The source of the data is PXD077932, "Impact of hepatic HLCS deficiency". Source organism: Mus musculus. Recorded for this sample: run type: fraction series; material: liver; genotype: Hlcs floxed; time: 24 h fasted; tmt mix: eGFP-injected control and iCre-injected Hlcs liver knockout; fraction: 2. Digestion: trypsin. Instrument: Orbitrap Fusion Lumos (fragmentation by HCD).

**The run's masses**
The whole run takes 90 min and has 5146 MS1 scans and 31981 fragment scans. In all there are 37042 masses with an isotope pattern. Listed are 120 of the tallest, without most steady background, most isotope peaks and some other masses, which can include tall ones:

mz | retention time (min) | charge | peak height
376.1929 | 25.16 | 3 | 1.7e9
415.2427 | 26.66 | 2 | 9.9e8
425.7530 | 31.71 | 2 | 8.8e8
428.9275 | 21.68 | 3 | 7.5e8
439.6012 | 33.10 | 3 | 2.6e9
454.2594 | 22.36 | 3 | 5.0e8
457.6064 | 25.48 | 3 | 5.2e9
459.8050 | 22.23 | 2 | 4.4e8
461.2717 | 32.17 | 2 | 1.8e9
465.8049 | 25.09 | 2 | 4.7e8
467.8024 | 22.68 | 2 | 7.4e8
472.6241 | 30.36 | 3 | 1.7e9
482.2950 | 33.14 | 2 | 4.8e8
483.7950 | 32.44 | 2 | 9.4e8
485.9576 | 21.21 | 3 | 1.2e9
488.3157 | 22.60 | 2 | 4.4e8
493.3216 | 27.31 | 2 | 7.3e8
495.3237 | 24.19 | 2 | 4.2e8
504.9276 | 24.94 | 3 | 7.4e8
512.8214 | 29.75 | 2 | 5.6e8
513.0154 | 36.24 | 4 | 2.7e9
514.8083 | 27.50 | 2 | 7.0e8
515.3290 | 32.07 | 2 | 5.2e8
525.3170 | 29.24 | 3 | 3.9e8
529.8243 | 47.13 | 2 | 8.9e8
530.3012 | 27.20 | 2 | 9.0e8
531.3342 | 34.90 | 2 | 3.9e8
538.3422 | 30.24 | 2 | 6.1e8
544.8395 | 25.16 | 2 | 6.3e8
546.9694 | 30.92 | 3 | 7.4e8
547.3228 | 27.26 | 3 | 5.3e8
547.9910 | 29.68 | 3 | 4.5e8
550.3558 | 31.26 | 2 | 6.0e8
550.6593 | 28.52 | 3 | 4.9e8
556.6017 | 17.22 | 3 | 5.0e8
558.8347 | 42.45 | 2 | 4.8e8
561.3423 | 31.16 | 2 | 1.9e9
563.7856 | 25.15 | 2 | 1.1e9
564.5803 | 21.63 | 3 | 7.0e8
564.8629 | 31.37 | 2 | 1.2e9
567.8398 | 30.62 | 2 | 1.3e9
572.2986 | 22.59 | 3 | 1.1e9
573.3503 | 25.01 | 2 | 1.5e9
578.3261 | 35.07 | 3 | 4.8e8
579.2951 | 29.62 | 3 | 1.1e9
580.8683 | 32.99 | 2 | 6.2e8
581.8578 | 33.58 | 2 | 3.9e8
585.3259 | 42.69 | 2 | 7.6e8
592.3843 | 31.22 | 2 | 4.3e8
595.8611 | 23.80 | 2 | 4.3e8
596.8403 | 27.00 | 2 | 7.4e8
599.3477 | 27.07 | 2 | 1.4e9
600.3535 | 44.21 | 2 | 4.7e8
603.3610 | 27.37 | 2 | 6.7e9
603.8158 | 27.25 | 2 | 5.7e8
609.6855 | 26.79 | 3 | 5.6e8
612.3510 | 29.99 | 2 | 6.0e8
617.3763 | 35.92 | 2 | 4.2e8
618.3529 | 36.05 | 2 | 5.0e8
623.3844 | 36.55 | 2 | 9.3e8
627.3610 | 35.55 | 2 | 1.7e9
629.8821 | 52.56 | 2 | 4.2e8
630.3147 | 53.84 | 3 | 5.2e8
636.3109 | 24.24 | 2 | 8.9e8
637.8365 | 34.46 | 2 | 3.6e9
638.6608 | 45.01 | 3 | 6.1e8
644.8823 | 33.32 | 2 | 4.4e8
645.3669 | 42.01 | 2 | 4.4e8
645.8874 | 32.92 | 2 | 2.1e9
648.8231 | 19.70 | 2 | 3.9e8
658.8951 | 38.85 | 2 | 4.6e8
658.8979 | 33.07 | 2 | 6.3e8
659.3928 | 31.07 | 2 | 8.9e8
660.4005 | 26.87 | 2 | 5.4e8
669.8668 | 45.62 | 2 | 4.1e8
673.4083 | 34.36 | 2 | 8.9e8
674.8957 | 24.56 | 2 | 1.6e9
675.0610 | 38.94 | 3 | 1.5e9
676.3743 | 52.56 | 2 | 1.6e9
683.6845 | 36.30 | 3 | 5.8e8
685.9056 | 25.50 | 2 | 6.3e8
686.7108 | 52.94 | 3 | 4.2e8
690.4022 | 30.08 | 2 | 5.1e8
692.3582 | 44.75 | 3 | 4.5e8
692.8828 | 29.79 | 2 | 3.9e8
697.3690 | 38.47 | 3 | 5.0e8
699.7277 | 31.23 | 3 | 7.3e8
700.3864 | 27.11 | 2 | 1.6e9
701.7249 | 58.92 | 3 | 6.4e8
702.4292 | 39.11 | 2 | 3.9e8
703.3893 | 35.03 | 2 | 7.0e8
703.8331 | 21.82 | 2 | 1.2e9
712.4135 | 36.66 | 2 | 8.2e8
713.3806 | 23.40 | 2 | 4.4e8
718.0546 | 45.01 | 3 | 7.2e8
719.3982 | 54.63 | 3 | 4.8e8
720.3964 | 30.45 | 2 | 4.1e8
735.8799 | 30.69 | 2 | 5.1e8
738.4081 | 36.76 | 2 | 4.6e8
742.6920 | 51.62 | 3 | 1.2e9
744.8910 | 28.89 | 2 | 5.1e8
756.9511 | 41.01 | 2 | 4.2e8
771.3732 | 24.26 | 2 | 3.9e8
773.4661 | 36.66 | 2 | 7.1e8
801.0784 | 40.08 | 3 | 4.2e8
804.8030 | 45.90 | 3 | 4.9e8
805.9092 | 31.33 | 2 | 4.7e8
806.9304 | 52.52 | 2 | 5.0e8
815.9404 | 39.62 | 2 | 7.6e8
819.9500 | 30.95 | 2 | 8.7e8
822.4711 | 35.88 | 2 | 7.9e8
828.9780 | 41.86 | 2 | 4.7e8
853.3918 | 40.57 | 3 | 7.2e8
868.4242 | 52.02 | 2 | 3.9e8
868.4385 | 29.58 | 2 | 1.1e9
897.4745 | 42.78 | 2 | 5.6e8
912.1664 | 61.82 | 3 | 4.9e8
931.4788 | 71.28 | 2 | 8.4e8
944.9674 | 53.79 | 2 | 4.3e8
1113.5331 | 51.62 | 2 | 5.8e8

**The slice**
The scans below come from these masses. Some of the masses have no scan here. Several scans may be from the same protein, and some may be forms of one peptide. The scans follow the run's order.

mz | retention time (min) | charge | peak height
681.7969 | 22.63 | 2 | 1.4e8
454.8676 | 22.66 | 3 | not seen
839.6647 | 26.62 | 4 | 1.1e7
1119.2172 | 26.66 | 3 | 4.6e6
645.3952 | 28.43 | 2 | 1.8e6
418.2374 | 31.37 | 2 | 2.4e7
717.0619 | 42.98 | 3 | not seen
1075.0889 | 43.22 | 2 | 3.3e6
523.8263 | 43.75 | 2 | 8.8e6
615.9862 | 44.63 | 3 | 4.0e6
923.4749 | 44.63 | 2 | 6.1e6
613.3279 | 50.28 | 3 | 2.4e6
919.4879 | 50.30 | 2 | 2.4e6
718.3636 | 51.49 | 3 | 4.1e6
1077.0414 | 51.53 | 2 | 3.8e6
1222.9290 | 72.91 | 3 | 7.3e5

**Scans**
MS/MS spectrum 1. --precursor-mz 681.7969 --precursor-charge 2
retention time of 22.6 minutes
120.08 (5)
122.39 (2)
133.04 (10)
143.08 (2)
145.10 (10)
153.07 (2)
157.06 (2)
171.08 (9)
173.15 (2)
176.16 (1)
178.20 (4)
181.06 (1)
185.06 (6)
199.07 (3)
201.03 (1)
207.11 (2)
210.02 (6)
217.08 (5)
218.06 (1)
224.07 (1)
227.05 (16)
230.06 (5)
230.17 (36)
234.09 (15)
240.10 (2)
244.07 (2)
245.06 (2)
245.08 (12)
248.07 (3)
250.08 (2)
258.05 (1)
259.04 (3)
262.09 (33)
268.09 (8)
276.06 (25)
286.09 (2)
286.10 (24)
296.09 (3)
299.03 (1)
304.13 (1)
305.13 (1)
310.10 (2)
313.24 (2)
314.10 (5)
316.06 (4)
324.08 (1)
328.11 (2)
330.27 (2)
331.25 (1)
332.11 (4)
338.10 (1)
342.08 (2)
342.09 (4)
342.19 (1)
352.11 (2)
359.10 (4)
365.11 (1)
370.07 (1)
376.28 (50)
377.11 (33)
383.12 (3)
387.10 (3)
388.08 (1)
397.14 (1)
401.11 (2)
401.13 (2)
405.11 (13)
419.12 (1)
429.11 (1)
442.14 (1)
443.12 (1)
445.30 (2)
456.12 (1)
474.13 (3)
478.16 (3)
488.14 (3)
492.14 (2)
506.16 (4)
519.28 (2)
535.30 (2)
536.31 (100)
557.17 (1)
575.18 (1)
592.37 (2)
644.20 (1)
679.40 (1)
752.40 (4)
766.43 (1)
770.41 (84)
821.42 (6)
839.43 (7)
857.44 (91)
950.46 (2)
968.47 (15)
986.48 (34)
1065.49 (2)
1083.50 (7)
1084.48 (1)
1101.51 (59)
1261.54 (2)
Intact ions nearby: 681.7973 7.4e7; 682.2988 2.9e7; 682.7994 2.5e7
Rank 1: TC(+57.02)DESSFC(+57.02)K(+229.16)
Confidence: 0.99
From: Neutral alpha-glucosidase AB (Ganab, Q8BHN3)
Peak labels: 376.28 -> y_1, 536.31 -> y_2, 770.41 -> y_4, 857.44 -> y_5, 986.48 -> y_6, 1101.51 -> y_7, 1261.54 -> y_8, 262.09 -> b_2, 377.11 -> b_3, 506.16 -> b_4, 519.28 -> y_2-NH3, 752.40 -> y_4-H2O, 839.43 -> y_5-H2O, 968.47 -> y_6-H2O, 1083.50 -> y_7-H2O, 1084.48 -> y_7-NH3, 244.07 -> b_2-H2O, 359.10 -> b_3-H2O, 488.14 -> b_4-H2O, 575.18 -> b_5-H2O, 234.09 -> a_2, 478.16 -> a_4, 199.07 -> internal ES-H2O, 217.08 -> internal ES, 245.08 -> internal DE, 248.07 -> internal C(+57.02)D-CO, 276.06 -> internal C(+57.02)D, 314.10 -> internal DES-H2O, 332.11 -> internal DES, 387.10 -> internal C(+57.02)DE-H2O, 405.11 -> internal C(+57.02)DE, 492.14 -> internal C(+57.02)DES, 120.08 -> Imm-F, 133.04 -> Imm-C(cam), 230.17 -> intact tag

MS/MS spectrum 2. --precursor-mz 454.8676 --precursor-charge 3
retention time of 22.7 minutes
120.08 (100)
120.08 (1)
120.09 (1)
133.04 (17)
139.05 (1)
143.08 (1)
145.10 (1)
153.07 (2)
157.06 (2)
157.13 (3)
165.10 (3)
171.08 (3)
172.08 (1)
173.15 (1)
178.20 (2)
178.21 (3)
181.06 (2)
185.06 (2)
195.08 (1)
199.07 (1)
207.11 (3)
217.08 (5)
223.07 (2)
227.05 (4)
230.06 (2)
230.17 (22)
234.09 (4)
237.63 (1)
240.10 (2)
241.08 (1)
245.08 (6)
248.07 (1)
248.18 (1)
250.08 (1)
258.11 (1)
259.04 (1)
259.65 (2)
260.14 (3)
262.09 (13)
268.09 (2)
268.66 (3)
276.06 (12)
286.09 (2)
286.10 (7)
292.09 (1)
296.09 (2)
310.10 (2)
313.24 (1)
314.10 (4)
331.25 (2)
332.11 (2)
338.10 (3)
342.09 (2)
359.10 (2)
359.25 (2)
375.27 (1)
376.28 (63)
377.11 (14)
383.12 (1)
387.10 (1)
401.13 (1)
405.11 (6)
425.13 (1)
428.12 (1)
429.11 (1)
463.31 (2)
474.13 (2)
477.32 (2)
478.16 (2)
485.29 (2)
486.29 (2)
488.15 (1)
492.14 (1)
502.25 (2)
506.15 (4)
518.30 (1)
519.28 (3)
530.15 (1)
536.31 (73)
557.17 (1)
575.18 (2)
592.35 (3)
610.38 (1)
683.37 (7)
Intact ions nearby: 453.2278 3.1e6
The same neutral mass as scan 1, at another charge and at about the same time. Shared peaks include scan 1's b_2, b_3, b_4, y_1 and y_2.
Rank 1: TC(+57.02)DESSFC(+57.02)K(+229.16)
Confidence: 0.99
From: Neutral alpha-glucosidase AB (Ganab, Q8BHN3)
Peak labels: 376.28 -> y_1, 536.31 -> y_2, 268.66 -> y_2++, 683.37 -> y_3, 262.09 -> b_2, 377.11 -> b_3, 506.15 -> b_4, 359.25 -> y_1-NH3, 518.30 -> y_2-H2O, 519.28 -> y_2-NH3, 260.14 -> y_2-NH3++, 359.10 -> b_3-H2O, 488.15 -> b_4-H2O, 575.18 -> b_5-H2O, 234.09 -> a_2, 478.16 -> a_4, 199.07 -> internal ES-H2O, 217.08 -> internal ES, 245.08 -> internal DE, 248.07 -> internal C(+57.02)D-CO, 276.06 -> internal C(+57.02)D, 314.10 -> internal DES-H2O, 332.11 -> internal DES, 387.10 -> internal C(+57.02)DE-H2O, 405.11 -> internal C(+57.02)DE, 492.14 -> internal C(+57.02)DES, 120.08 -> Imm-F, 133.04 -> Imm-C(cam), 230.17 -> intact tag

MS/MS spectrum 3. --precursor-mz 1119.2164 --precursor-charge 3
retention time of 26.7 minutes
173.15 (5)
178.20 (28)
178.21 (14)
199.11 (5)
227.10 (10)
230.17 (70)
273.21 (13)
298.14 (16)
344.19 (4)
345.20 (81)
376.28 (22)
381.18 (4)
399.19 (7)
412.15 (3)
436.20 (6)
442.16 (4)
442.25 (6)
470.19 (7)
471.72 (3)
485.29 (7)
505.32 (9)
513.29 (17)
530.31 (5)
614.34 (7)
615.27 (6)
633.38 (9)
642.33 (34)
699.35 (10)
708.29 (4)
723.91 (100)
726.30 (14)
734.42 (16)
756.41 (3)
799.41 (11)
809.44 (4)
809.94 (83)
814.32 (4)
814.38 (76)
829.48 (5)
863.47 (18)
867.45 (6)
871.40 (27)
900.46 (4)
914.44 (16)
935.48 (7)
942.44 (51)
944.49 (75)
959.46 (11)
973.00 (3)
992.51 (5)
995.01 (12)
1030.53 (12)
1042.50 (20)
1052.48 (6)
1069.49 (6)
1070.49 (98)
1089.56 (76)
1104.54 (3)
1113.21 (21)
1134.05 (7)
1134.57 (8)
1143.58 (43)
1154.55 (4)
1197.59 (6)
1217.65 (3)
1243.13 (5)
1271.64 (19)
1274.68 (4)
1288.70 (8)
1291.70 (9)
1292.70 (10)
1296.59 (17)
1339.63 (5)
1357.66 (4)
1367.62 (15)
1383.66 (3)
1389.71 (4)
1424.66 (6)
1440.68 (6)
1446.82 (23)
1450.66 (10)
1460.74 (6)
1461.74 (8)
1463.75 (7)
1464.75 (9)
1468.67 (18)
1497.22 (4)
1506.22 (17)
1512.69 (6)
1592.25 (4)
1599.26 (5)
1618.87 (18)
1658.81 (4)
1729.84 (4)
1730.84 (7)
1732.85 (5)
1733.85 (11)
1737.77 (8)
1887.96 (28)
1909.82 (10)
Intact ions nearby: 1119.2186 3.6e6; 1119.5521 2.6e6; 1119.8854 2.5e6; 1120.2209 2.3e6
Rank 1: (+229.16)-DPAEGN(+0.98)GAQPEATPGDGDK(+229.16)PEETQEK(+229.16)
Confidence: 0.99
From: Neutral alpha-glucosidase AB (Ganab, Q8BHN3)
Peak labels: 376.28 -> y_1, 505.32 -> y_2, 633.38 -> y_3, 734.42 -> y_4, 863.47 -> y_5, 992.51 -> y_6, 1089.56 -> y_7, 1446.82 -> y_8, 723.91 -> y_8++, 1618.87 -> y_10, 809.94 -> y_10++, 867.45 -> y_11++, 1887.96 -> y_13, 944.49 -> y_13++, 995.01 -> y_14++, 1030.53 -> y_15++, 1143.58 -> y_17++, 1243.13 -> y_19++, 1271.64 -> y_20++, 1357.66 -> y_22++, 1506.22 -> y_25++, 345.20 -> b_1, 442.25 -> b_2, 513.29 -> b_3, 642.33 -> b_4, 699.35 -> b_5, 814.38 -> b_6, 871.40 -> b_7, 942.44 -> b_8, 1070.49 -> b_9, 1296.59 -> b_11, 1367.62 -> b_12, 1468.67 -> b_13, 1737.77 -> b_16, 1909.82 -> b_18, 1134.05 -> b_19++, 935.48 -> y_13-H2O++, 1134.57 -> y_17-H2O++, 1497.22 -> y_25-H2O++, 1052.48 -> b_9-H2O, 1450.66 -> b_13-H2O, 485.29 -> a_3, 614.34 -> a_4, 914.44 -> a_8, 1042.50 -> a_9, 1339.63 -> a_12, 1440.68 -> a_13, 1113.21 -> precursor-H2O+++, 199.11 -> internal TP, 227.10 -> internal PE, 298.14 -> internal PAE, 399.19 -> internal PEAT, 442.16 -> internal PGDGD, 470.19 -> internal PAEGN(+0.98), 530.31 -> internal GDK(+229.16), 799.41 -> internal PGDGDK(+229.16), 230.17 -> intact tag

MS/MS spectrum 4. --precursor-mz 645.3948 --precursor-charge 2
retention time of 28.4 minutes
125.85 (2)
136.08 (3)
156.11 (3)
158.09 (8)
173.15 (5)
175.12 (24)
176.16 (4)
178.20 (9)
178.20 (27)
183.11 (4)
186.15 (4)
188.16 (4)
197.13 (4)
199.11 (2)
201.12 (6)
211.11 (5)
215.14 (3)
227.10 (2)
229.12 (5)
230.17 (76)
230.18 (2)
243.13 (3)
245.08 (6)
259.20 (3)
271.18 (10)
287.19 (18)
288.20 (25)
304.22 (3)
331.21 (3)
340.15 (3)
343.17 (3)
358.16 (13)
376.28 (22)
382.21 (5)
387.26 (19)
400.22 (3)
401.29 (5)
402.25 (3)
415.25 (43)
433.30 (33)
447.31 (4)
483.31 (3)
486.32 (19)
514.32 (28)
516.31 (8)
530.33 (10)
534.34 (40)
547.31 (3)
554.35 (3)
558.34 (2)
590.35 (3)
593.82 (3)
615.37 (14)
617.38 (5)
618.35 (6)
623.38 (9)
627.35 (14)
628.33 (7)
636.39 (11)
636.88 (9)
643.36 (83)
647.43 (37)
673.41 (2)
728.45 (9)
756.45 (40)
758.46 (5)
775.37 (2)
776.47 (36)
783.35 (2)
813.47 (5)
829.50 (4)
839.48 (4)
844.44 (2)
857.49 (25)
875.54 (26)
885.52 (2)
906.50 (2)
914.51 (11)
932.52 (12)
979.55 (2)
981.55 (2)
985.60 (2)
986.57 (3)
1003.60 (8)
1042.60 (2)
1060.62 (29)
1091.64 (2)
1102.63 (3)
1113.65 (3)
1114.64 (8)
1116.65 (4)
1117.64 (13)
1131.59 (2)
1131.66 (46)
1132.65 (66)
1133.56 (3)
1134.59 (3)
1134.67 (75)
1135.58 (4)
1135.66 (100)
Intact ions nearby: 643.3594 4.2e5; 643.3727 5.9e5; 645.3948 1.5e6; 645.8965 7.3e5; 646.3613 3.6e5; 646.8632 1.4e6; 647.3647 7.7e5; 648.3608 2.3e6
Rank 1: (+229.16)-GQVELTGK(+229.16)
Confidence: 0.99
From: Alkyldihydroxyacetonephosphate synthase, peroxisomal (Agps, Q8C0I1)
Peak labels: 376.28 -> y_1, 433.30 -> y_2, 534.34 -> y_3, 647.43 -> y_4, 776.47 -> y_5, 875.54 -> y_6, 1003.60 -> y_7, 287.19 -> b_1, 415.25 -> b_2, 514.32 -> b_3, 643.36 -> b_4, 756.45 -> b_5, 857.49 -> b_6, 914.51 -> b_7, 758.46 -> y_5-H2O, 985.60 -> y_7-H2O, 986.57 -> y_7-NH3, 839.48 -> b_6-H2O, 259.20 -> a_1, 387.26 -> a_2, 486.32 -> a_3, 615.37 -> a_4, 728.45 -> a_5, 829.50 -> a_6, 636.39 -> precursor-H2O++, 636.88 -> precursor-NH3++, 230.17 -> intact tag

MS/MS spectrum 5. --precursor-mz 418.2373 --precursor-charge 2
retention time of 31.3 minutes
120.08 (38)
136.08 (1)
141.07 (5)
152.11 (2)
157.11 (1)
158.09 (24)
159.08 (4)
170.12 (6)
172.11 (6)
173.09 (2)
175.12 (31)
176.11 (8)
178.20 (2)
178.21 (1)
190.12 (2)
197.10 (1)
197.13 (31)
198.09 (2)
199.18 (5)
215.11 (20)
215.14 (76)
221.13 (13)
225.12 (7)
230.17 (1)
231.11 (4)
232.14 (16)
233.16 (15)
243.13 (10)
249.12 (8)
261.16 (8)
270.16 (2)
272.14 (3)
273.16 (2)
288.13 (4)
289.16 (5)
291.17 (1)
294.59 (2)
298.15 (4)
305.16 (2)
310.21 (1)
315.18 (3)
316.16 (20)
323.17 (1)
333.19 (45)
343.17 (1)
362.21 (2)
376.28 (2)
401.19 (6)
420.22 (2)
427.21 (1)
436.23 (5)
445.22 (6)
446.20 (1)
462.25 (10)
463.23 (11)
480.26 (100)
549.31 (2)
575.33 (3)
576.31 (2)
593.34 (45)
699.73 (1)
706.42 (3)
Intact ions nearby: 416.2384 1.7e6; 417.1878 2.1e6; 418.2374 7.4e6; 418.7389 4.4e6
Rank 1: unassigned

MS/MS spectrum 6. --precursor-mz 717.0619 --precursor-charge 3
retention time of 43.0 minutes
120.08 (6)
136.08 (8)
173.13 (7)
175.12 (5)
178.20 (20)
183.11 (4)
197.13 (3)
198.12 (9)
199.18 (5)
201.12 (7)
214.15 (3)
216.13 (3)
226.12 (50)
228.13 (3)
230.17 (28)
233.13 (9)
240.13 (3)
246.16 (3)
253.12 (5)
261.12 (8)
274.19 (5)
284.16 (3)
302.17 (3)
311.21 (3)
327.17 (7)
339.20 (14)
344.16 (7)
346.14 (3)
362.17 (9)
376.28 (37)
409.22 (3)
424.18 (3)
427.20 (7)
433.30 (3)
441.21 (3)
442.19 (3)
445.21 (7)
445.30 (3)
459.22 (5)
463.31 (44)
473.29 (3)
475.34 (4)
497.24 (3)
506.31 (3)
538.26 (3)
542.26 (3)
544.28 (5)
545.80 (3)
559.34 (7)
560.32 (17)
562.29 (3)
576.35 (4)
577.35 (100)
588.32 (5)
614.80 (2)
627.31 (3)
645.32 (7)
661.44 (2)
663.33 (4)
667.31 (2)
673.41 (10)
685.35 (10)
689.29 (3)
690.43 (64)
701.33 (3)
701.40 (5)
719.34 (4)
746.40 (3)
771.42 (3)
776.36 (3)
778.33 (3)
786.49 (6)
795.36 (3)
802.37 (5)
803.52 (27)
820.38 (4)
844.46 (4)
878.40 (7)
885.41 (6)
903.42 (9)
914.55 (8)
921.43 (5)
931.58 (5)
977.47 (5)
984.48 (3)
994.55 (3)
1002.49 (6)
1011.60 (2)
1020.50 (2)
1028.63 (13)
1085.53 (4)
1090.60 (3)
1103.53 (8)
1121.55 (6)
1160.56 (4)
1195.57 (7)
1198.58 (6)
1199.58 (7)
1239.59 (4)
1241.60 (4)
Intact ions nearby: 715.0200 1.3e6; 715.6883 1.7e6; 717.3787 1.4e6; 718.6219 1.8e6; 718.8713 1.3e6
Rank 1: LSGSNPYTTVTPQIINSK(+229.16)
Confidence: 0.99
From: Alpha-actinin-4 (Actn4, P57780)
Peak labels: 376.28 -> y_1, 463.31 -> y_2, 577.35 -> y_3, 690.43 -> y_4, 803.52 -> y_5, 931.58 -> y_6, 1028.63 -> y_7, 201.12 -> b_2, 459.22 -> b_5, 719.34 -> b_7, 820.38 -> b_8, 921.43 -> b_9, 1020.50 -> b_10, 1121.55 -> b_11, 445.30 -> y_2-H2O, 559.34 -> y_3-H2O, 560.32 -> y_3-NH3, 673.41 -> y_4-NH3, 786.49 -> y_5-NH3, 914.55 -> y_6-NH3, 1011.60 -> y_7-NH3, 506.31 -> y_7-NH3++, 183.11 -> b_2-H2O, 240.13 -> b_3-H2O, 327.17 -> b_4-H2O, 441.21 -> b_5-H2O, 442.19 -> b_5-NH3, 538.26 -> b_6-H2O, 701.33 -> b_7-H2O, 802.37 -> b_8-H2O, 903.42 -> b_9-H2O, 1002.49 -> b_10-H2O, 1103.53 -> b_11-H2O, 173.13 -> a_2, 198.12 -> internal PQ-CO, 226.12 -> internal PQ, 228.13 -> internal IN, 233.13 -> internal PY-CO, 261.12 -> internal PY, 284.16 -> internal TTV-H2O, 302.17 -> internal TTV, 339.20 -> internal PQI, 344.16 -> internal PYT-H2O, 346.14 -> internal SGSN, 362.17 -> internal PYT, 562.29 -> internal PYTTV, 663.33 -> internal PYTTVT, 136.08 -> Imm-Y, 230.17 -> intact tag

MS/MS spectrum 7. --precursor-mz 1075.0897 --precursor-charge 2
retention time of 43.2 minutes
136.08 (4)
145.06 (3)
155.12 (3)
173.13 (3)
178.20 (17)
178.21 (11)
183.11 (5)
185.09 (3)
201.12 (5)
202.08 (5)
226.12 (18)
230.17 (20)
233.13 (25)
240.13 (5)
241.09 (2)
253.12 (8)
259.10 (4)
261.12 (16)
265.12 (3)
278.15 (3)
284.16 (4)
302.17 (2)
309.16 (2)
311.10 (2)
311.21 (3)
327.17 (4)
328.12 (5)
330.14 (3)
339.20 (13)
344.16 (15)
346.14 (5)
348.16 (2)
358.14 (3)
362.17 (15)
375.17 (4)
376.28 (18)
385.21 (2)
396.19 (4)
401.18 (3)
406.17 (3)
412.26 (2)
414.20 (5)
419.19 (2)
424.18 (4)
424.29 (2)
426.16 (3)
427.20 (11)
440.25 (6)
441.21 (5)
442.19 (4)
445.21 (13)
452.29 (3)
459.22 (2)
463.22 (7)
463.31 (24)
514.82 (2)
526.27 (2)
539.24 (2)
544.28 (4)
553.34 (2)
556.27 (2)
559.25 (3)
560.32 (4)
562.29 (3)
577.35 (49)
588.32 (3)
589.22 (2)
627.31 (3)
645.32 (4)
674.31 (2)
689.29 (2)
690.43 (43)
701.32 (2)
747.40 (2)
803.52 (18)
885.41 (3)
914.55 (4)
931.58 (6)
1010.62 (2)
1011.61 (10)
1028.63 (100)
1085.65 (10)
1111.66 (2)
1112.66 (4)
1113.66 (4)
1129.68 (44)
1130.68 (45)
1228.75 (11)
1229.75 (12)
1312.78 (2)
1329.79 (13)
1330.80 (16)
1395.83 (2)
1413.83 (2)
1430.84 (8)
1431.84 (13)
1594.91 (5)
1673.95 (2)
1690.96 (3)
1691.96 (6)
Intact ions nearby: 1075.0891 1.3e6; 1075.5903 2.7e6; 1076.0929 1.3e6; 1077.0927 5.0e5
Same neutral mass as scan 6, in a different charge state and at about the same time. Shared peaks include that scan's b_5, y_1, y_2, y_3, y_4, y_5, y_6 and y_7.
Rank 1: LSGSNPYTTVTPQIINSK(+229.16)
Confidence: 0.99
From: Alpha-actinin-4 (Actn4, P57780)
Peak labels: 376.28 -> y_1, 463.31 -> y_2, 577.35 -> y_3, 690.43 -> y_4, 803.52 -> y_5, 931.58 -> y_6, 1028.63 -> y_7, 1129.68 -> y_8, 1228.75 -> y_9, 1329.79 -> y_10, 1430.84 -> y_11, 1690.96 -> y_13, 201.12 -> b_2, 459.22 -> b_5, 556.27 -> b_6, 560.32 -> y_3-NH3, 914.55 -> y_6-NH3, 1010.62 -> y_7-H2O, 1011.61 -> y_7-NH3, 1111.66 -> y_8-H2O, 1112.66 -> y_8-NH3, 1312.78 -> y_10-NH3, 183.11 -> b_2-H2O, 240.13 -> b_3-H2O, 327.17 -> b_4-H2O, 441.21 -> b_5-H2O, 442.19 -> b_5-NH3, 539.24 -> b_6-NH3, 701.32 -> b_7-H2O, 173.13 -> a_2, 145.06 -> internal SG, 202.08 -> internal SN, 226.12 -> internal PQ, 233.13 -> internal PY-CO, 241.09 -> internal GSN-H2O, 259.10 -> internal GSN, 261.12 -> internal PY, 265.12 -> internal YT, 284.16 -> internal TTV-H2O, 302.17 -> internal TTV, 339.20 -> internal PQI, 344.16 -> internal PYT-H2O, 346.14 -> internal SGSN, 362.17 -> internal PYT, 375.17 -> internal NPY, 440.25 -> internal TPQI, 452.29 -> internal PQII, 463.22 -> internal PYTT, 562.29 -> internal PYTTV, 136.08 -> Imm-Y, 230.17 -> intact tag, 1113.66 -> y_8-NH3 isotope, 1130.68 -> y_8 isotope, 1229.75 -> y_9 isotope, 1330.80 -> y_10 isotope, 1431.84 -> y_11 isotope

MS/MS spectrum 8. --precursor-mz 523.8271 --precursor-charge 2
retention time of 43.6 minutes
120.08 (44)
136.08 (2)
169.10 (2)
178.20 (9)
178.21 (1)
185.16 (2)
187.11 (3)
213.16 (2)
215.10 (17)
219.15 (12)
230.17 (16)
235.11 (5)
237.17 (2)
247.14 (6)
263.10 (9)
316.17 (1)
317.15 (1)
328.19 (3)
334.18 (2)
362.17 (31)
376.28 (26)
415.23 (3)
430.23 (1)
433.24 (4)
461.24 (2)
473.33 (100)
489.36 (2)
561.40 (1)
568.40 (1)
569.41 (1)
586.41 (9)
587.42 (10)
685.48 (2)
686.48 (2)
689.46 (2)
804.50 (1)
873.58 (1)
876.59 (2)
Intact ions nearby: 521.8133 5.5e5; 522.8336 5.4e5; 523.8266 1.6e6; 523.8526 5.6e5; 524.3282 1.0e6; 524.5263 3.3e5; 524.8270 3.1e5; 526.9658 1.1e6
Rank 1: VDFVIPK(+229.16)
Confidence: 0.98
From: Cold shock domain-containing protein E1 (Csde1, Q91W50)
Peak labels: 376.28 -> y_1, 473.33 -> y_2, 586.41 -> y_3, 685.48 -> y_4, 215.10 -> b_2, 362.17 -> b_3, 461.24 -> b_4, 568.40 -> y_3-H2O, 187.11 -> a_2, 334.18 -> a_3, 433.24 -> a_4, 185.16 -> internal VI-CO, 213.16 -> internal VI, 219.15 -> internal FV-CO, 235.11 -> internal DF-CO, 247.14 -> internal FV, 263.10 -> internal DF, 120.08 -> Imm-F, 230.17 -> intact tag

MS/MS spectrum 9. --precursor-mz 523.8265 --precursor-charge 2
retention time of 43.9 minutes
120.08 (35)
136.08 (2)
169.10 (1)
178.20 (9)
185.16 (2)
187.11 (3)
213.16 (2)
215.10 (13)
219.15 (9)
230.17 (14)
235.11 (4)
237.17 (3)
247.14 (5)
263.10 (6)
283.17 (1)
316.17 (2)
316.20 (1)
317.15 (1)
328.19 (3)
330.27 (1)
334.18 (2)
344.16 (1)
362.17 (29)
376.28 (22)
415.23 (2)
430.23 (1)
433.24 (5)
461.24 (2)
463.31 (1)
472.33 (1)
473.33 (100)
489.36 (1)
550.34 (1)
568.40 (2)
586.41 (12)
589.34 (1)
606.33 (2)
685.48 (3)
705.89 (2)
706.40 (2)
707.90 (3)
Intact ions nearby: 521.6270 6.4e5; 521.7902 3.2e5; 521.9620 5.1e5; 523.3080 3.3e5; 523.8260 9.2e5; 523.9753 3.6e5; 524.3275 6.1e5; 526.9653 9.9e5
The same precursor as scan 8 and at about the same time. The peaks in common include scan 8's b_2, b_3, b_4, y_1, y_2, y_3 and y_4.
Rank 1: VDFVIPK(+229.16)
Confidence: 0.98
From: Cold shock domain-containing protein E1 (Csde1, Q91W50)
Peak labels: 376.28 -> y_1, 473.33 -> y_2, 586.41 -> y_3, 685.48 -> y_4, 215.10 -> b_2, 362.17 -> b_3, 461.24 -> b_4, 568.40 -> y_3-H2O, 344.16 -> b_3-H2O, 187.11 -> a_2, 334.18 -> a_3, 433.24 -> a_4, 185.16 -> internal VI-CO, 213.16 -> internal VI, 219.15 -> internal FV-CO, 235.11 -> internal DF-CO, 247.14 -> internal FV, 263.10 -> internal DF, 120.08 -> Imm-F, 230.17 -> intact tag

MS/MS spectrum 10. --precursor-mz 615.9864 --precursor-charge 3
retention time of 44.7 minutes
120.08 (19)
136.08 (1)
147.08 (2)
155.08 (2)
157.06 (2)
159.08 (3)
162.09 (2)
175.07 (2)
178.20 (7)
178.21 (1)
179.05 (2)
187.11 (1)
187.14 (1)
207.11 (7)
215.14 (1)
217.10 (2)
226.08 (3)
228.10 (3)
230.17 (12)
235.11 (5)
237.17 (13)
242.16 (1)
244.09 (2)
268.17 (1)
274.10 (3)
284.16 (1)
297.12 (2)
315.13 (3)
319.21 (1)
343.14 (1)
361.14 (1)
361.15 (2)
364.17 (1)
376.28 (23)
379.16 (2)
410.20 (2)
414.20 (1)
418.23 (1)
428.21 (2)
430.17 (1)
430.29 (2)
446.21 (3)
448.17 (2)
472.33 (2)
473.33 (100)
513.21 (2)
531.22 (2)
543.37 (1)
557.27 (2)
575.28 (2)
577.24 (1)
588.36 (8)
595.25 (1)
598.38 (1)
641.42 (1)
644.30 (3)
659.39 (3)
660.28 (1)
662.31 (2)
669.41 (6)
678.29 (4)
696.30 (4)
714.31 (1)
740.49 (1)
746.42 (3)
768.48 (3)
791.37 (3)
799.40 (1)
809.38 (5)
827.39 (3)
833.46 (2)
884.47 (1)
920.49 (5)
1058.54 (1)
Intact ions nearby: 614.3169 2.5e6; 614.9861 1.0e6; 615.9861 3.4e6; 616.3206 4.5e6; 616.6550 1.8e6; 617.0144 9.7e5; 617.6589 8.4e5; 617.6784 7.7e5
Rank 1: FSFSGSTLVSSSADPK(+229.16)
Confidence: 0.99
From: Neutral alpha-glucosidase AB (Ganab, Q8BHN3)
Peak labels: 376.28 -> y_1, 473.33 -> y_2, 237.17 -> y_2++, 588.36 -> y_3, 659.39 -> y_4, 746.42 -> y_5, 833.46 -> y_6, 920.49 -> y_7, 235.11 -> b_2, 714.31 -> b_7, 827.39 -> b_8, 217.10 -> b_2-H2O, 364.17 -> b_3-H2O, 595.25 -> b_6-H2O, 696.30 -> b_7-H2O, 809.38 -> b_8-H2O, 207.11 -> a_2, 799.40 -> a_8, 147.08 -> internal SS-CO, 157.06 -> internal SS-H2O, 159.08 -> internal SA, 175.07 -> internal SS, 187.11 -> internal VS, 187.14 -> internal TL-CO, 215.14 -> internal TL, 274.10 -> internal SAD, 361.14 -> internal SSAD, 379.16 -> internal SFSG, 120.08 -> Imm-F, 230.17 -> intact tag

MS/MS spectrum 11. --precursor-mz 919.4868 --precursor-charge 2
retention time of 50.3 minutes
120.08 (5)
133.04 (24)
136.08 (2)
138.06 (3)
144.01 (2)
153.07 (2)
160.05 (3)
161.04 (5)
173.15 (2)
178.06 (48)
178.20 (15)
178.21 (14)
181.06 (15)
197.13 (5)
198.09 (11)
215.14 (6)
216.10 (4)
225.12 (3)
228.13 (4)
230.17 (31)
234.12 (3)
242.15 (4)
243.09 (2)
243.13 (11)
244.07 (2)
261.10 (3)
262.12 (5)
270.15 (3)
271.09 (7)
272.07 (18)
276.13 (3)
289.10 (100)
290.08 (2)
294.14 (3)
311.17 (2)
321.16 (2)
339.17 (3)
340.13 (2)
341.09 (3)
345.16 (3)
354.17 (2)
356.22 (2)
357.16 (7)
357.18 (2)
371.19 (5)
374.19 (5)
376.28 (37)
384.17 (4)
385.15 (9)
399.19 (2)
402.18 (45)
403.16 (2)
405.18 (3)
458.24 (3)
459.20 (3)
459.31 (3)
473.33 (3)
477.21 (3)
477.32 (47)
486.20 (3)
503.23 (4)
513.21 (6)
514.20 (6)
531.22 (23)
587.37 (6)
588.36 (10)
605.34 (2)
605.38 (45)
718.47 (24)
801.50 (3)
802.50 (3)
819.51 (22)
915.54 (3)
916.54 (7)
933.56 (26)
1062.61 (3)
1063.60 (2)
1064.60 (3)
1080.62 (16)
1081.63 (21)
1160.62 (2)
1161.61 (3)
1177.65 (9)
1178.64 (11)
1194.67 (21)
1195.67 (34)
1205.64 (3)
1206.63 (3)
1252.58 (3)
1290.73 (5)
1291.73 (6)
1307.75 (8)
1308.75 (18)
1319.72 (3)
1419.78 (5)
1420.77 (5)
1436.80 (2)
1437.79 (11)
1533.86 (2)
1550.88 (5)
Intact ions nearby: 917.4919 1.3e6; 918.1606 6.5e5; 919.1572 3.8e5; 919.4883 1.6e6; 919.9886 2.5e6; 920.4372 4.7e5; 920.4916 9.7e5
Rank 1: C(+57.02)QLEINFNTLQTK(+229.16)
Confidence: 0.99
From: Alpha-actinin-4 (Actn4, P57780) (or a close relative)
Peak labels: 376.28 -> y_1, 477.32 -> y_2, 605.38 -> y_3, 718.47 -> y_4, 819.51 -> y_5, 933.56 -> y_6, 1080.62 -> y_7, 1194.67 -> y_8, 1307.75 -> y_9, 1436.80 -> y_10, 289.10 -> b_2, 402.18 -> b_3, 531.22 -> b_4, 459.31 -> y_2-H2O, 587.37 -> y_3-H2O, 588.36 -> y_3-NH3, 801.50 -> y_5-H2O, 915.54 -> y_6-H2O, 916.54 -> y_6-NH3, 1062.61 -> y_7-H2O, 1063.60 -> y_7-NH3, 1177.65 -> y_8-NH3, 1290.73 -> y_9-NH3, 271.09 -> b_2-H2O, 272.07 -> b_2-NH3, 384.17 -> b_3-H2O, 385.15 -> b_3-NH3, 513.21 -> b_4-H2O, 514.20 -> b_4-NH3, 133.04 -> a_1, 261.10 -> a_2, 374.19 -> a_3, 503.23 -> a_4, 197.13 -> internal TL-H2O, 198.09 -> internal NT-H2O, 215.14 -> internal TL, 216.10 -> internal NT, 225.12 -> internal LE-H2O, 228.13 -> internal IN, 234.12 -> internal NF-CO, 242.15 -> internal QL, 243.13 -> internal LE, 262.12 -> internal NF, 339.17 -> internal EIN-H2O, 356.22 -> internal LEI, 357.18 -> internal EIN, 371.19 -> internal QLE, 477.21 -> internal NFNT, 120.08 -> Imm-F, 230.17 -> intact tag, 1081.63 -> y_7 isotope, 1178.64 -> y_8-NH3 isotope

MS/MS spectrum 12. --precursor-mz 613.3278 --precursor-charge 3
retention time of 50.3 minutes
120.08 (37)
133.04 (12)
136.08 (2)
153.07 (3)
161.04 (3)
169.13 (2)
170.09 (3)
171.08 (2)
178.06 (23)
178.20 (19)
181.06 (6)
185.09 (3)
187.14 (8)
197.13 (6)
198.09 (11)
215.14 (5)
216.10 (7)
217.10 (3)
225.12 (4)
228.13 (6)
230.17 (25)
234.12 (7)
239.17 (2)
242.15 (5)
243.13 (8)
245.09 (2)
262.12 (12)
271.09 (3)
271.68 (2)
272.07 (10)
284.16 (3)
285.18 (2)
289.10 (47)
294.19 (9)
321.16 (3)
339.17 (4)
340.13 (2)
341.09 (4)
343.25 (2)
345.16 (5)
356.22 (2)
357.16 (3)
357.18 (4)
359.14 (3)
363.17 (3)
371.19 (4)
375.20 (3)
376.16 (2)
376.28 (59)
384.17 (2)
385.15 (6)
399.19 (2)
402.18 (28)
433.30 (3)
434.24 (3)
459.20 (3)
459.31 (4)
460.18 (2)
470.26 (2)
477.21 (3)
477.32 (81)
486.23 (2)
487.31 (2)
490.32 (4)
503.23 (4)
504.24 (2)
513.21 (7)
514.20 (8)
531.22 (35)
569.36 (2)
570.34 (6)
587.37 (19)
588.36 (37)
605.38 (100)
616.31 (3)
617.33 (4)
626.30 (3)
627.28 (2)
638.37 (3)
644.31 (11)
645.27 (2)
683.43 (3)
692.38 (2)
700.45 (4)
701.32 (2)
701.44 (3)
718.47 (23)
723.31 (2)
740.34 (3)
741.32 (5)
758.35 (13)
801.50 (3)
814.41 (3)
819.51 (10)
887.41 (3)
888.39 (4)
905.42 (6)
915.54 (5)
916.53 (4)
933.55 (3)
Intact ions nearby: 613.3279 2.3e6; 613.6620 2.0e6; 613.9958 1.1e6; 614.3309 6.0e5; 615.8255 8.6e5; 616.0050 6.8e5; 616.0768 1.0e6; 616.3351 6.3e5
The same neutral mass as scan 11, in a different charge state and at about the same time. The peaks in common include scan 11's b_3, b_4, y_1, y_2, y_3, y_4, y_5 and y_6.
Rank 1: C(+57.02)QLEINFNTLQTK(+229.16)
Confidence: 0.99
From: Alpha-actinin-4 (Actn4, P57780) (or a close relative)
Peak labels: 376.28 -> y_1, 477.32 -> y_2, 239.17 -> y_2++, 605.38 -> y_3, 718.47 -> y_4, 819.51 -> y_5, 933.55 -> y_6, 289.10 -> b_2, 402.18 -> b_3, 531.22 -> b_4, 644.31 -> b_5, 758.35 -> b_6, 905.42 -> b_7, 459.31 -> y_2-H2O, 587.37 -> y_3-H2O, 588.36 -> y_3-NH3, 294.19 -> y_3-H2O++, 700.45 -> y_4-H2O, 701.44 -> y_4-NH3, 801.50 -> y_5-H2O, 915.54 -> y_6-H2O, 916.53 -> y_6-NH3, 271.09 -> b_2-H2O, 272.07 -> b_2-NH3, 384.17 -> b_3-H2O, 385.15 -> b_3-NH3, 513.21 -> b_4-H2O, 514.20 -> b_4-NH3, 626.30 -> b_5-H2O, 627.28 -> b_5-NH3, 740.34 -> b_6-H2O, 741.32 -> b_6-NH3, 887.41 -> b_7-H2O, 888.39 -> b_7-NH3, 133.04 -> a_1, 503.23 -> a_4, 616.31 -> a_5, 187.14 -> internal TL-CO, 197.13 -> internal TL-H2O, 198.09 -> internal NT-H2O, 215.14 -> internal TL, 216.10 -> internal NT, 225.12 -> internal LE-H2O, 228.13 -> internal IN, 234.12 -> internal NF-CO, 242.15 -> internal QL, 243.13 -> internal LE, 262.12 -> internal NF, 339.17 -> internal EIN-H2O, 345.16 -> internal FNT-H2O, 356.22 -> internal LEI, 357.18 -> internal EIN, 363.17 -> internal FNT, 371.19 -> internal QLE, 375.20 -> internal INF, 376.16 -> internal NFN, 470.26 -> internal LEIN, 477.21 -> internal NFNT, 504.24 -> internal EINF, 120.08 -> Imm-F, 230.17 -> intact tag

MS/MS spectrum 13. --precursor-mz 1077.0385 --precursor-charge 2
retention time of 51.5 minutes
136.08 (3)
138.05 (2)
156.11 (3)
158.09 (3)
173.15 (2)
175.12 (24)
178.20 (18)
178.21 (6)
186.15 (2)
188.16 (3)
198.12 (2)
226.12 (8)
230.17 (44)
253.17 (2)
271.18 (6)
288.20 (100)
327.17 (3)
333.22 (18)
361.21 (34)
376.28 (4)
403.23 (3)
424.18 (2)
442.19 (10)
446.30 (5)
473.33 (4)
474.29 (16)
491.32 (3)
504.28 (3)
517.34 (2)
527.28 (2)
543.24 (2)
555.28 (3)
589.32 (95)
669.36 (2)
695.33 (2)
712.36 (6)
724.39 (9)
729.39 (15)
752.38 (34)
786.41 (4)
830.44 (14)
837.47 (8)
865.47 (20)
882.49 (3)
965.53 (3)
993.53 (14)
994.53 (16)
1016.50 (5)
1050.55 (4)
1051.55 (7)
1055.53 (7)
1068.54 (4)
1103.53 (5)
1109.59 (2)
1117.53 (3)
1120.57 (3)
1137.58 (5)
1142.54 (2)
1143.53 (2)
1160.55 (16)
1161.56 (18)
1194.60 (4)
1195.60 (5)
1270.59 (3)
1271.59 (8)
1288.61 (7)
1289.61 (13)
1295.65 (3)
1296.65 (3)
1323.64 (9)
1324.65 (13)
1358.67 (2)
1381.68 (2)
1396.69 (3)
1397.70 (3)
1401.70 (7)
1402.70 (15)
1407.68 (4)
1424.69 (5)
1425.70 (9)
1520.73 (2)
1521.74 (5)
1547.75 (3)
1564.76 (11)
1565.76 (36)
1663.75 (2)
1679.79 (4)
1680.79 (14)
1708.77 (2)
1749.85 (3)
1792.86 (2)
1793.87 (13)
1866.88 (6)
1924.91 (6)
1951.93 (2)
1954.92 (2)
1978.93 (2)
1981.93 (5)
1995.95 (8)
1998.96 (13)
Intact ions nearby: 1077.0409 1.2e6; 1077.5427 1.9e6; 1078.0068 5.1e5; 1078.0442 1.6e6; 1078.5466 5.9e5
Rank 1: (+229.16)-MLDYLQGSGETPQTDIR
Confidence: 0.99
From: Neutral alpha-glucosidase AB (Ganab, Q8BHN3)
Peak labels: 175.12 -> y_1, 288.20 -> y_2, 403.23 -> y_3, 504.28 -> y_4, 729.39 -> y_6, 830.44 -> y_7, 1016.50 -> y_9, 1103.53 -> y_10, 1160.55 -> y_11, 1288.61 -> y_12, 1401.70 -> y_13, 1564.76 -> y_14, 1679.79 -> y_15, 1792.86 -> y_16, 361.21 -> b_1, 474.29 -> b_2, 589.32 -> b_3, 752.38 -> b_4, 865.47 -> b_5, 993.53 -> b_6, 1050.55 -> b_7, 1137.58 -> b_8, 1194.60 -> b_9, 1323.64 -> b_10, 1424.69 -> b_11, 1521.74 -> b_12, 158.09 -> y_1-NH3, 271.18 -> y_2-NH3, 712.36 -> y_6-NH3, 1142.54 -> y_11-H2O, 1143.53 -> y_11-NH3, 1270.59 -> y_12-H2O, 1271.59 -> y_12-NH3, 1547.75 -> y_14-NH3, 333.22 -> a_1, 446.30 -> a_2, 724.39 -> a_4, 837.47 -> a_5, 965.53 -> a_6, 1109.59 -> a_8, 1295.65 -> a_10, 1396.69 -> a_11, 198.12 -> internal PQ-CO, 226.12 -> internal PQ, 327.17 -> internal TPQ, 442.19 -> internal PQTD, 555.28 -> internal PQTDI, 136.08 -> Imm-Y, 230.17 -> intact tag, 994.53 -> b_6 isotope, 1161.56 -> y_11 isotope, 1195.60 -> b_9 isotope, 1296.65 -> a_10 isotope, 1324.65 -> b_10 isotope, 1397.70 -> a_11 isotope, 1425.70 -> b_11 isotope

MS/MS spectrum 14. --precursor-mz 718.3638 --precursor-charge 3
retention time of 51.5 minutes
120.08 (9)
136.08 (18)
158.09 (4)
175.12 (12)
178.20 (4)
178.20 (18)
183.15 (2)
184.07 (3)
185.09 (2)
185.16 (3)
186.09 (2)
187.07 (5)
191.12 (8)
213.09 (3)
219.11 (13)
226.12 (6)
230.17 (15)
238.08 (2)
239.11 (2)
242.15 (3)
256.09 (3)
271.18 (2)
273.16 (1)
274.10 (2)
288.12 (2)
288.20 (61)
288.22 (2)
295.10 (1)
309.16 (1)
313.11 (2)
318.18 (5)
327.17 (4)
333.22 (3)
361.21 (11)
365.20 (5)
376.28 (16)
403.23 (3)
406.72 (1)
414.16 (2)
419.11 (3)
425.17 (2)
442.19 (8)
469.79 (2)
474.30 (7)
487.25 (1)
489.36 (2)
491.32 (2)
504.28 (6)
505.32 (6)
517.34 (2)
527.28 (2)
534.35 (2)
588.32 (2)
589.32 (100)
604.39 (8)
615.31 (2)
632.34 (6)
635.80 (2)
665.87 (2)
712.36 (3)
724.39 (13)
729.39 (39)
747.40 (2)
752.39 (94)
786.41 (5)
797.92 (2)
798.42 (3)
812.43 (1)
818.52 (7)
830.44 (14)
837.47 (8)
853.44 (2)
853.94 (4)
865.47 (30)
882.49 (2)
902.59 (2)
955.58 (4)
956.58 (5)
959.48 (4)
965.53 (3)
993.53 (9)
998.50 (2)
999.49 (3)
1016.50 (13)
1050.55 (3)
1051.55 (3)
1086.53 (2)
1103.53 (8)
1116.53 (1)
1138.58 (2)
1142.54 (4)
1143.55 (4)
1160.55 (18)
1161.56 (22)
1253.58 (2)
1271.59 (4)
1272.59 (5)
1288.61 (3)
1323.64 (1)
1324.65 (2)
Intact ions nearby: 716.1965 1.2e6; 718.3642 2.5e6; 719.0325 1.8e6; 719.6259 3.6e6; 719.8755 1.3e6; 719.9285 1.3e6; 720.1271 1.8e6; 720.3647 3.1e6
Same neutral mass as scan 13, in a different charge state and at about the same time. Recurring here: scan 13's y_3, y_4, y_6, y_7, y_9, y_10, y_11 and y_12.
Rank 1: (+229.16)-MLDYLQGSGETPQTDIR
Confidence: 0.99
From: Neutral alpha-glucosidase AB (Ganab, Q8BHN3)
Peak labels: 175.12 -> y_1, 288.20 -> y_2, 403.23 -> y_3, 504.28 -> y_4, 632.34 -> y_5, 729.39 -> y_6, 365.20 -> y_6++, 830.44 -> y_7, 959.48 -> y_8, 1016.50 -> y_9, 1103.53 -> y_10, 1160.55 -> y_11, 1288.61 -> y_12, 361.21 -> b_1, 474.30 -> b_2, 589.32 -> b_3, 752.39 -> b_4, 865.47 -> b_5, 993.53 -> b_6, 1050.55 -> b_7, 1323.64 -> b_10, 158.09 -> y_1-NH3, 271.18 -> y_2-NH3, 487.25 -> y_4-NH3, 615.31 -> y_5-NH3, 812.43 -> y_7-H2O, 406.72 -> y_7-H2O++, 998.50 -> y_9-H2O, 1142.54 -> y_11-H2O, 1271.59 -> y_12-NH3, 635.80 -> y_12-H2O++, 333.22 -> a_1, 724.39 -> a_4, 837.47 -> a_5, 965.53 -> a_6, 712.36 -> precursor-H2O+++, 186.09 -> internal QG, 187.07 -> internal GE, 226.12 -> internal PQ, 242.15 -> internal LQ, 256.09 -> internal SGE-H2O, 274.10 -> internal SGE, 288.12 -> internal GET, 309.16 -> internal TPQ-H2O, 327.17 -> internal TPQ, 442.19 -> internal PQTD, 136.08 -> Imm-Y, 230.17 -> intact tag, 1051.55 -> b_7 isotope, 1143.55 -> y_11-H2O isotope, 1161.56 -> y_11 isotope, 1272.59 -> y_12-NH3 isotope, 1324.65 -> b_10 isotope

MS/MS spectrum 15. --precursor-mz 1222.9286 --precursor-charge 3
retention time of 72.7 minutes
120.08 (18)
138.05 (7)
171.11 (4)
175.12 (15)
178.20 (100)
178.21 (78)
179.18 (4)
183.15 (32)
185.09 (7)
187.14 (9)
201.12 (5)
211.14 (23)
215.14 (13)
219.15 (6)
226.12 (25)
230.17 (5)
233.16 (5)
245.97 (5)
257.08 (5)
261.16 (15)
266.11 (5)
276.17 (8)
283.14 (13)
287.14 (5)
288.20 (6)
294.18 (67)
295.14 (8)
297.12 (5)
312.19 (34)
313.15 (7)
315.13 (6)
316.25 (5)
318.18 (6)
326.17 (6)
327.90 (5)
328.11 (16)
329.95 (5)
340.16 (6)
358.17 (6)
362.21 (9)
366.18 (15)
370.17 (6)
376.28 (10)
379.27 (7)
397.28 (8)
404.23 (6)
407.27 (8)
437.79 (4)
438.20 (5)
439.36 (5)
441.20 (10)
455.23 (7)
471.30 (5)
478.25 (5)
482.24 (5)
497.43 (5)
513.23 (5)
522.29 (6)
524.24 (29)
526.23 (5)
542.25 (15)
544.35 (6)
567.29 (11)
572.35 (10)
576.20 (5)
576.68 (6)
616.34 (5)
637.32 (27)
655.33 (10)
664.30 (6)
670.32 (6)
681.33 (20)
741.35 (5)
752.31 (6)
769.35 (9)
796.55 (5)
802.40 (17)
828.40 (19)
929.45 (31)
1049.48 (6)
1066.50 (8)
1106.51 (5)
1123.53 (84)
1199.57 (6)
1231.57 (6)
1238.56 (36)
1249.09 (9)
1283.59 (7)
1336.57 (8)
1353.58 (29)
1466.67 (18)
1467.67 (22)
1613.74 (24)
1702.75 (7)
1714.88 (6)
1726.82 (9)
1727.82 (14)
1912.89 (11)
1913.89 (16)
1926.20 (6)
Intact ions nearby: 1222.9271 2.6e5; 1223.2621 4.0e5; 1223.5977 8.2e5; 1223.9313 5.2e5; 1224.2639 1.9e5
Rank 1: DDPITLFVALSPQGTAQGELFLDDGHTFNYQTR
Confidence: 0.99
From: Neutral alpha-glucosidase AB (Ganab, Q8BHN3)
Peak labels: 175.12 -> y_1, 276.17 -> y_2, 404.23 -> y_3, 567.29 -> y_4, 681.33 -> y_5, 828.40 -> y_6, 929.45 -> y_7, 1066.50 -> y_8, 1123.53 -> y_9, 1238.56 -> y_10, 1353.58 -> y_11, 1466.67 -> y_12, 1613.74 -> y_13, 1726.82 -> y_14, 1912.89 -> y_16, 328.11 -> b_3, 441.20 -> b_4, 542.25 -> b_5, 655.33 -> b_6, 802.40 -> b_7, 664.30 -> y_5-NH3, 1049.48 -> y_8-NH3, 1106.51 -> y_9-NH3, 524.24 -> b_5-H2O, 637.32 -> b_6-H2O, 283.14 -> internal PQG, 287.14 -> internal QGT, 294.18 -> internal PIT-H2O, 295.14 -> internal SPQ-H2O, 297.12 -> internal QGE-H2O, 312.19 -> internal PIT, 313.15 -> internal SPQ, 315.13 -> internal QGE, 318.18 -> internal FVA, 326.17 -> internal DPI, 358.17 -> internal QGTA, 362.21 -> internal TLF, 370.17 -> internal SPQG, 455.23 -> internal PQGTA, 572.35 -> internal PITLF, 120.08 -> Imm-F, 1467.67 -> y_12 isotope, 1727.82 -> y_14 isotope, 1913.89 -> y_16 isotope

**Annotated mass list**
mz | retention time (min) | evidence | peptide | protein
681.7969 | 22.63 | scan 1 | TC(+57.02)DESSFC(+57.02)K(+229.16) | Ganab
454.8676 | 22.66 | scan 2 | TC(+57.02)DESSFC(+57.02)K(+229.16) | Ganab
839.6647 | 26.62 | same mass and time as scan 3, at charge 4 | (+229.16)-DPAEGN(+0.98)GAQPEATPGDGDK(+229.16)PEETQEK(+229.16) | Ganab
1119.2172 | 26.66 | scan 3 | (+229.16)-DPAEGN(+0.98)GAQPEATPGDGDK(+229.16)PEETQEK(+229.16) | Ganab
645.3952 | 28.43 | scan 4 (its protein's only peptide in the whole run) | (+229.16)-GQVELTGK(+229.16) | Agps (rests on one peptide)
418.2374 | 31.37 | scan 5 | no label | -
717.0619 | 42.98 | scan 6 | LSGSNPYTTVTPQIINSK(+229.16) | Actn4
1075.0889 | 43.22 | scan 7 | LSGSNPYTTVTPQIINSK(+229.16) | Actn4
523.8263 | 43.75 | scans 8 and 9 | VDFVIPK(+229.16) | Csde1
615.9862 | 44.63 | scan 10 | FSFSGSTLVSSSADPK(+229.16) | Ganab
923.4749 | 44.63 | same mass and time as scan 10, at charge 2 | FSFSGSTLVSSSADPK(+229.16) | Ganab
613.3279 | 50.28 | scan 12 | C(+57.02)QLEINFNTLQTK(+229.16) | Actn4 (or a close relative)
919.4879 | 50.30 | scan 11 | C(+57.02)QLEINFNTLQTK(+229.16) | Actn4 (or a close relative)
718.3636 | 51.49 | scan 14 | (+229.16)-MLDYLQGSGETPQTDIR | Ganab
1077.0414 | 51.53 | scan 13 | (+229.16)-MLDYLQGSGETPQTDIR | Ganab
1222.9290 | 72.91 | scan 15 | DDPITLFVALSPQGTAQGELFLDDGHTFNYQTR | Ganab

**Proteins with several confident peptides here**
- Scans 1, 2, 3, 10, 13, 14 and 15: 5 peptides of Neutral alpha-glucosidase AB (Ganab, Q8BHN3). These scans cover residues 40-48, 192-217, 338-354, 825-857 and 865-880 of its 944 residues.
- Scans 6, 7, 11 and 12: 2 peptides of Alpha-actinin-4 (Actn4, P57780). These scans cover residues 352-364 and 606-623 of its 912 residues. 1 of the peptides could also come from a close relative.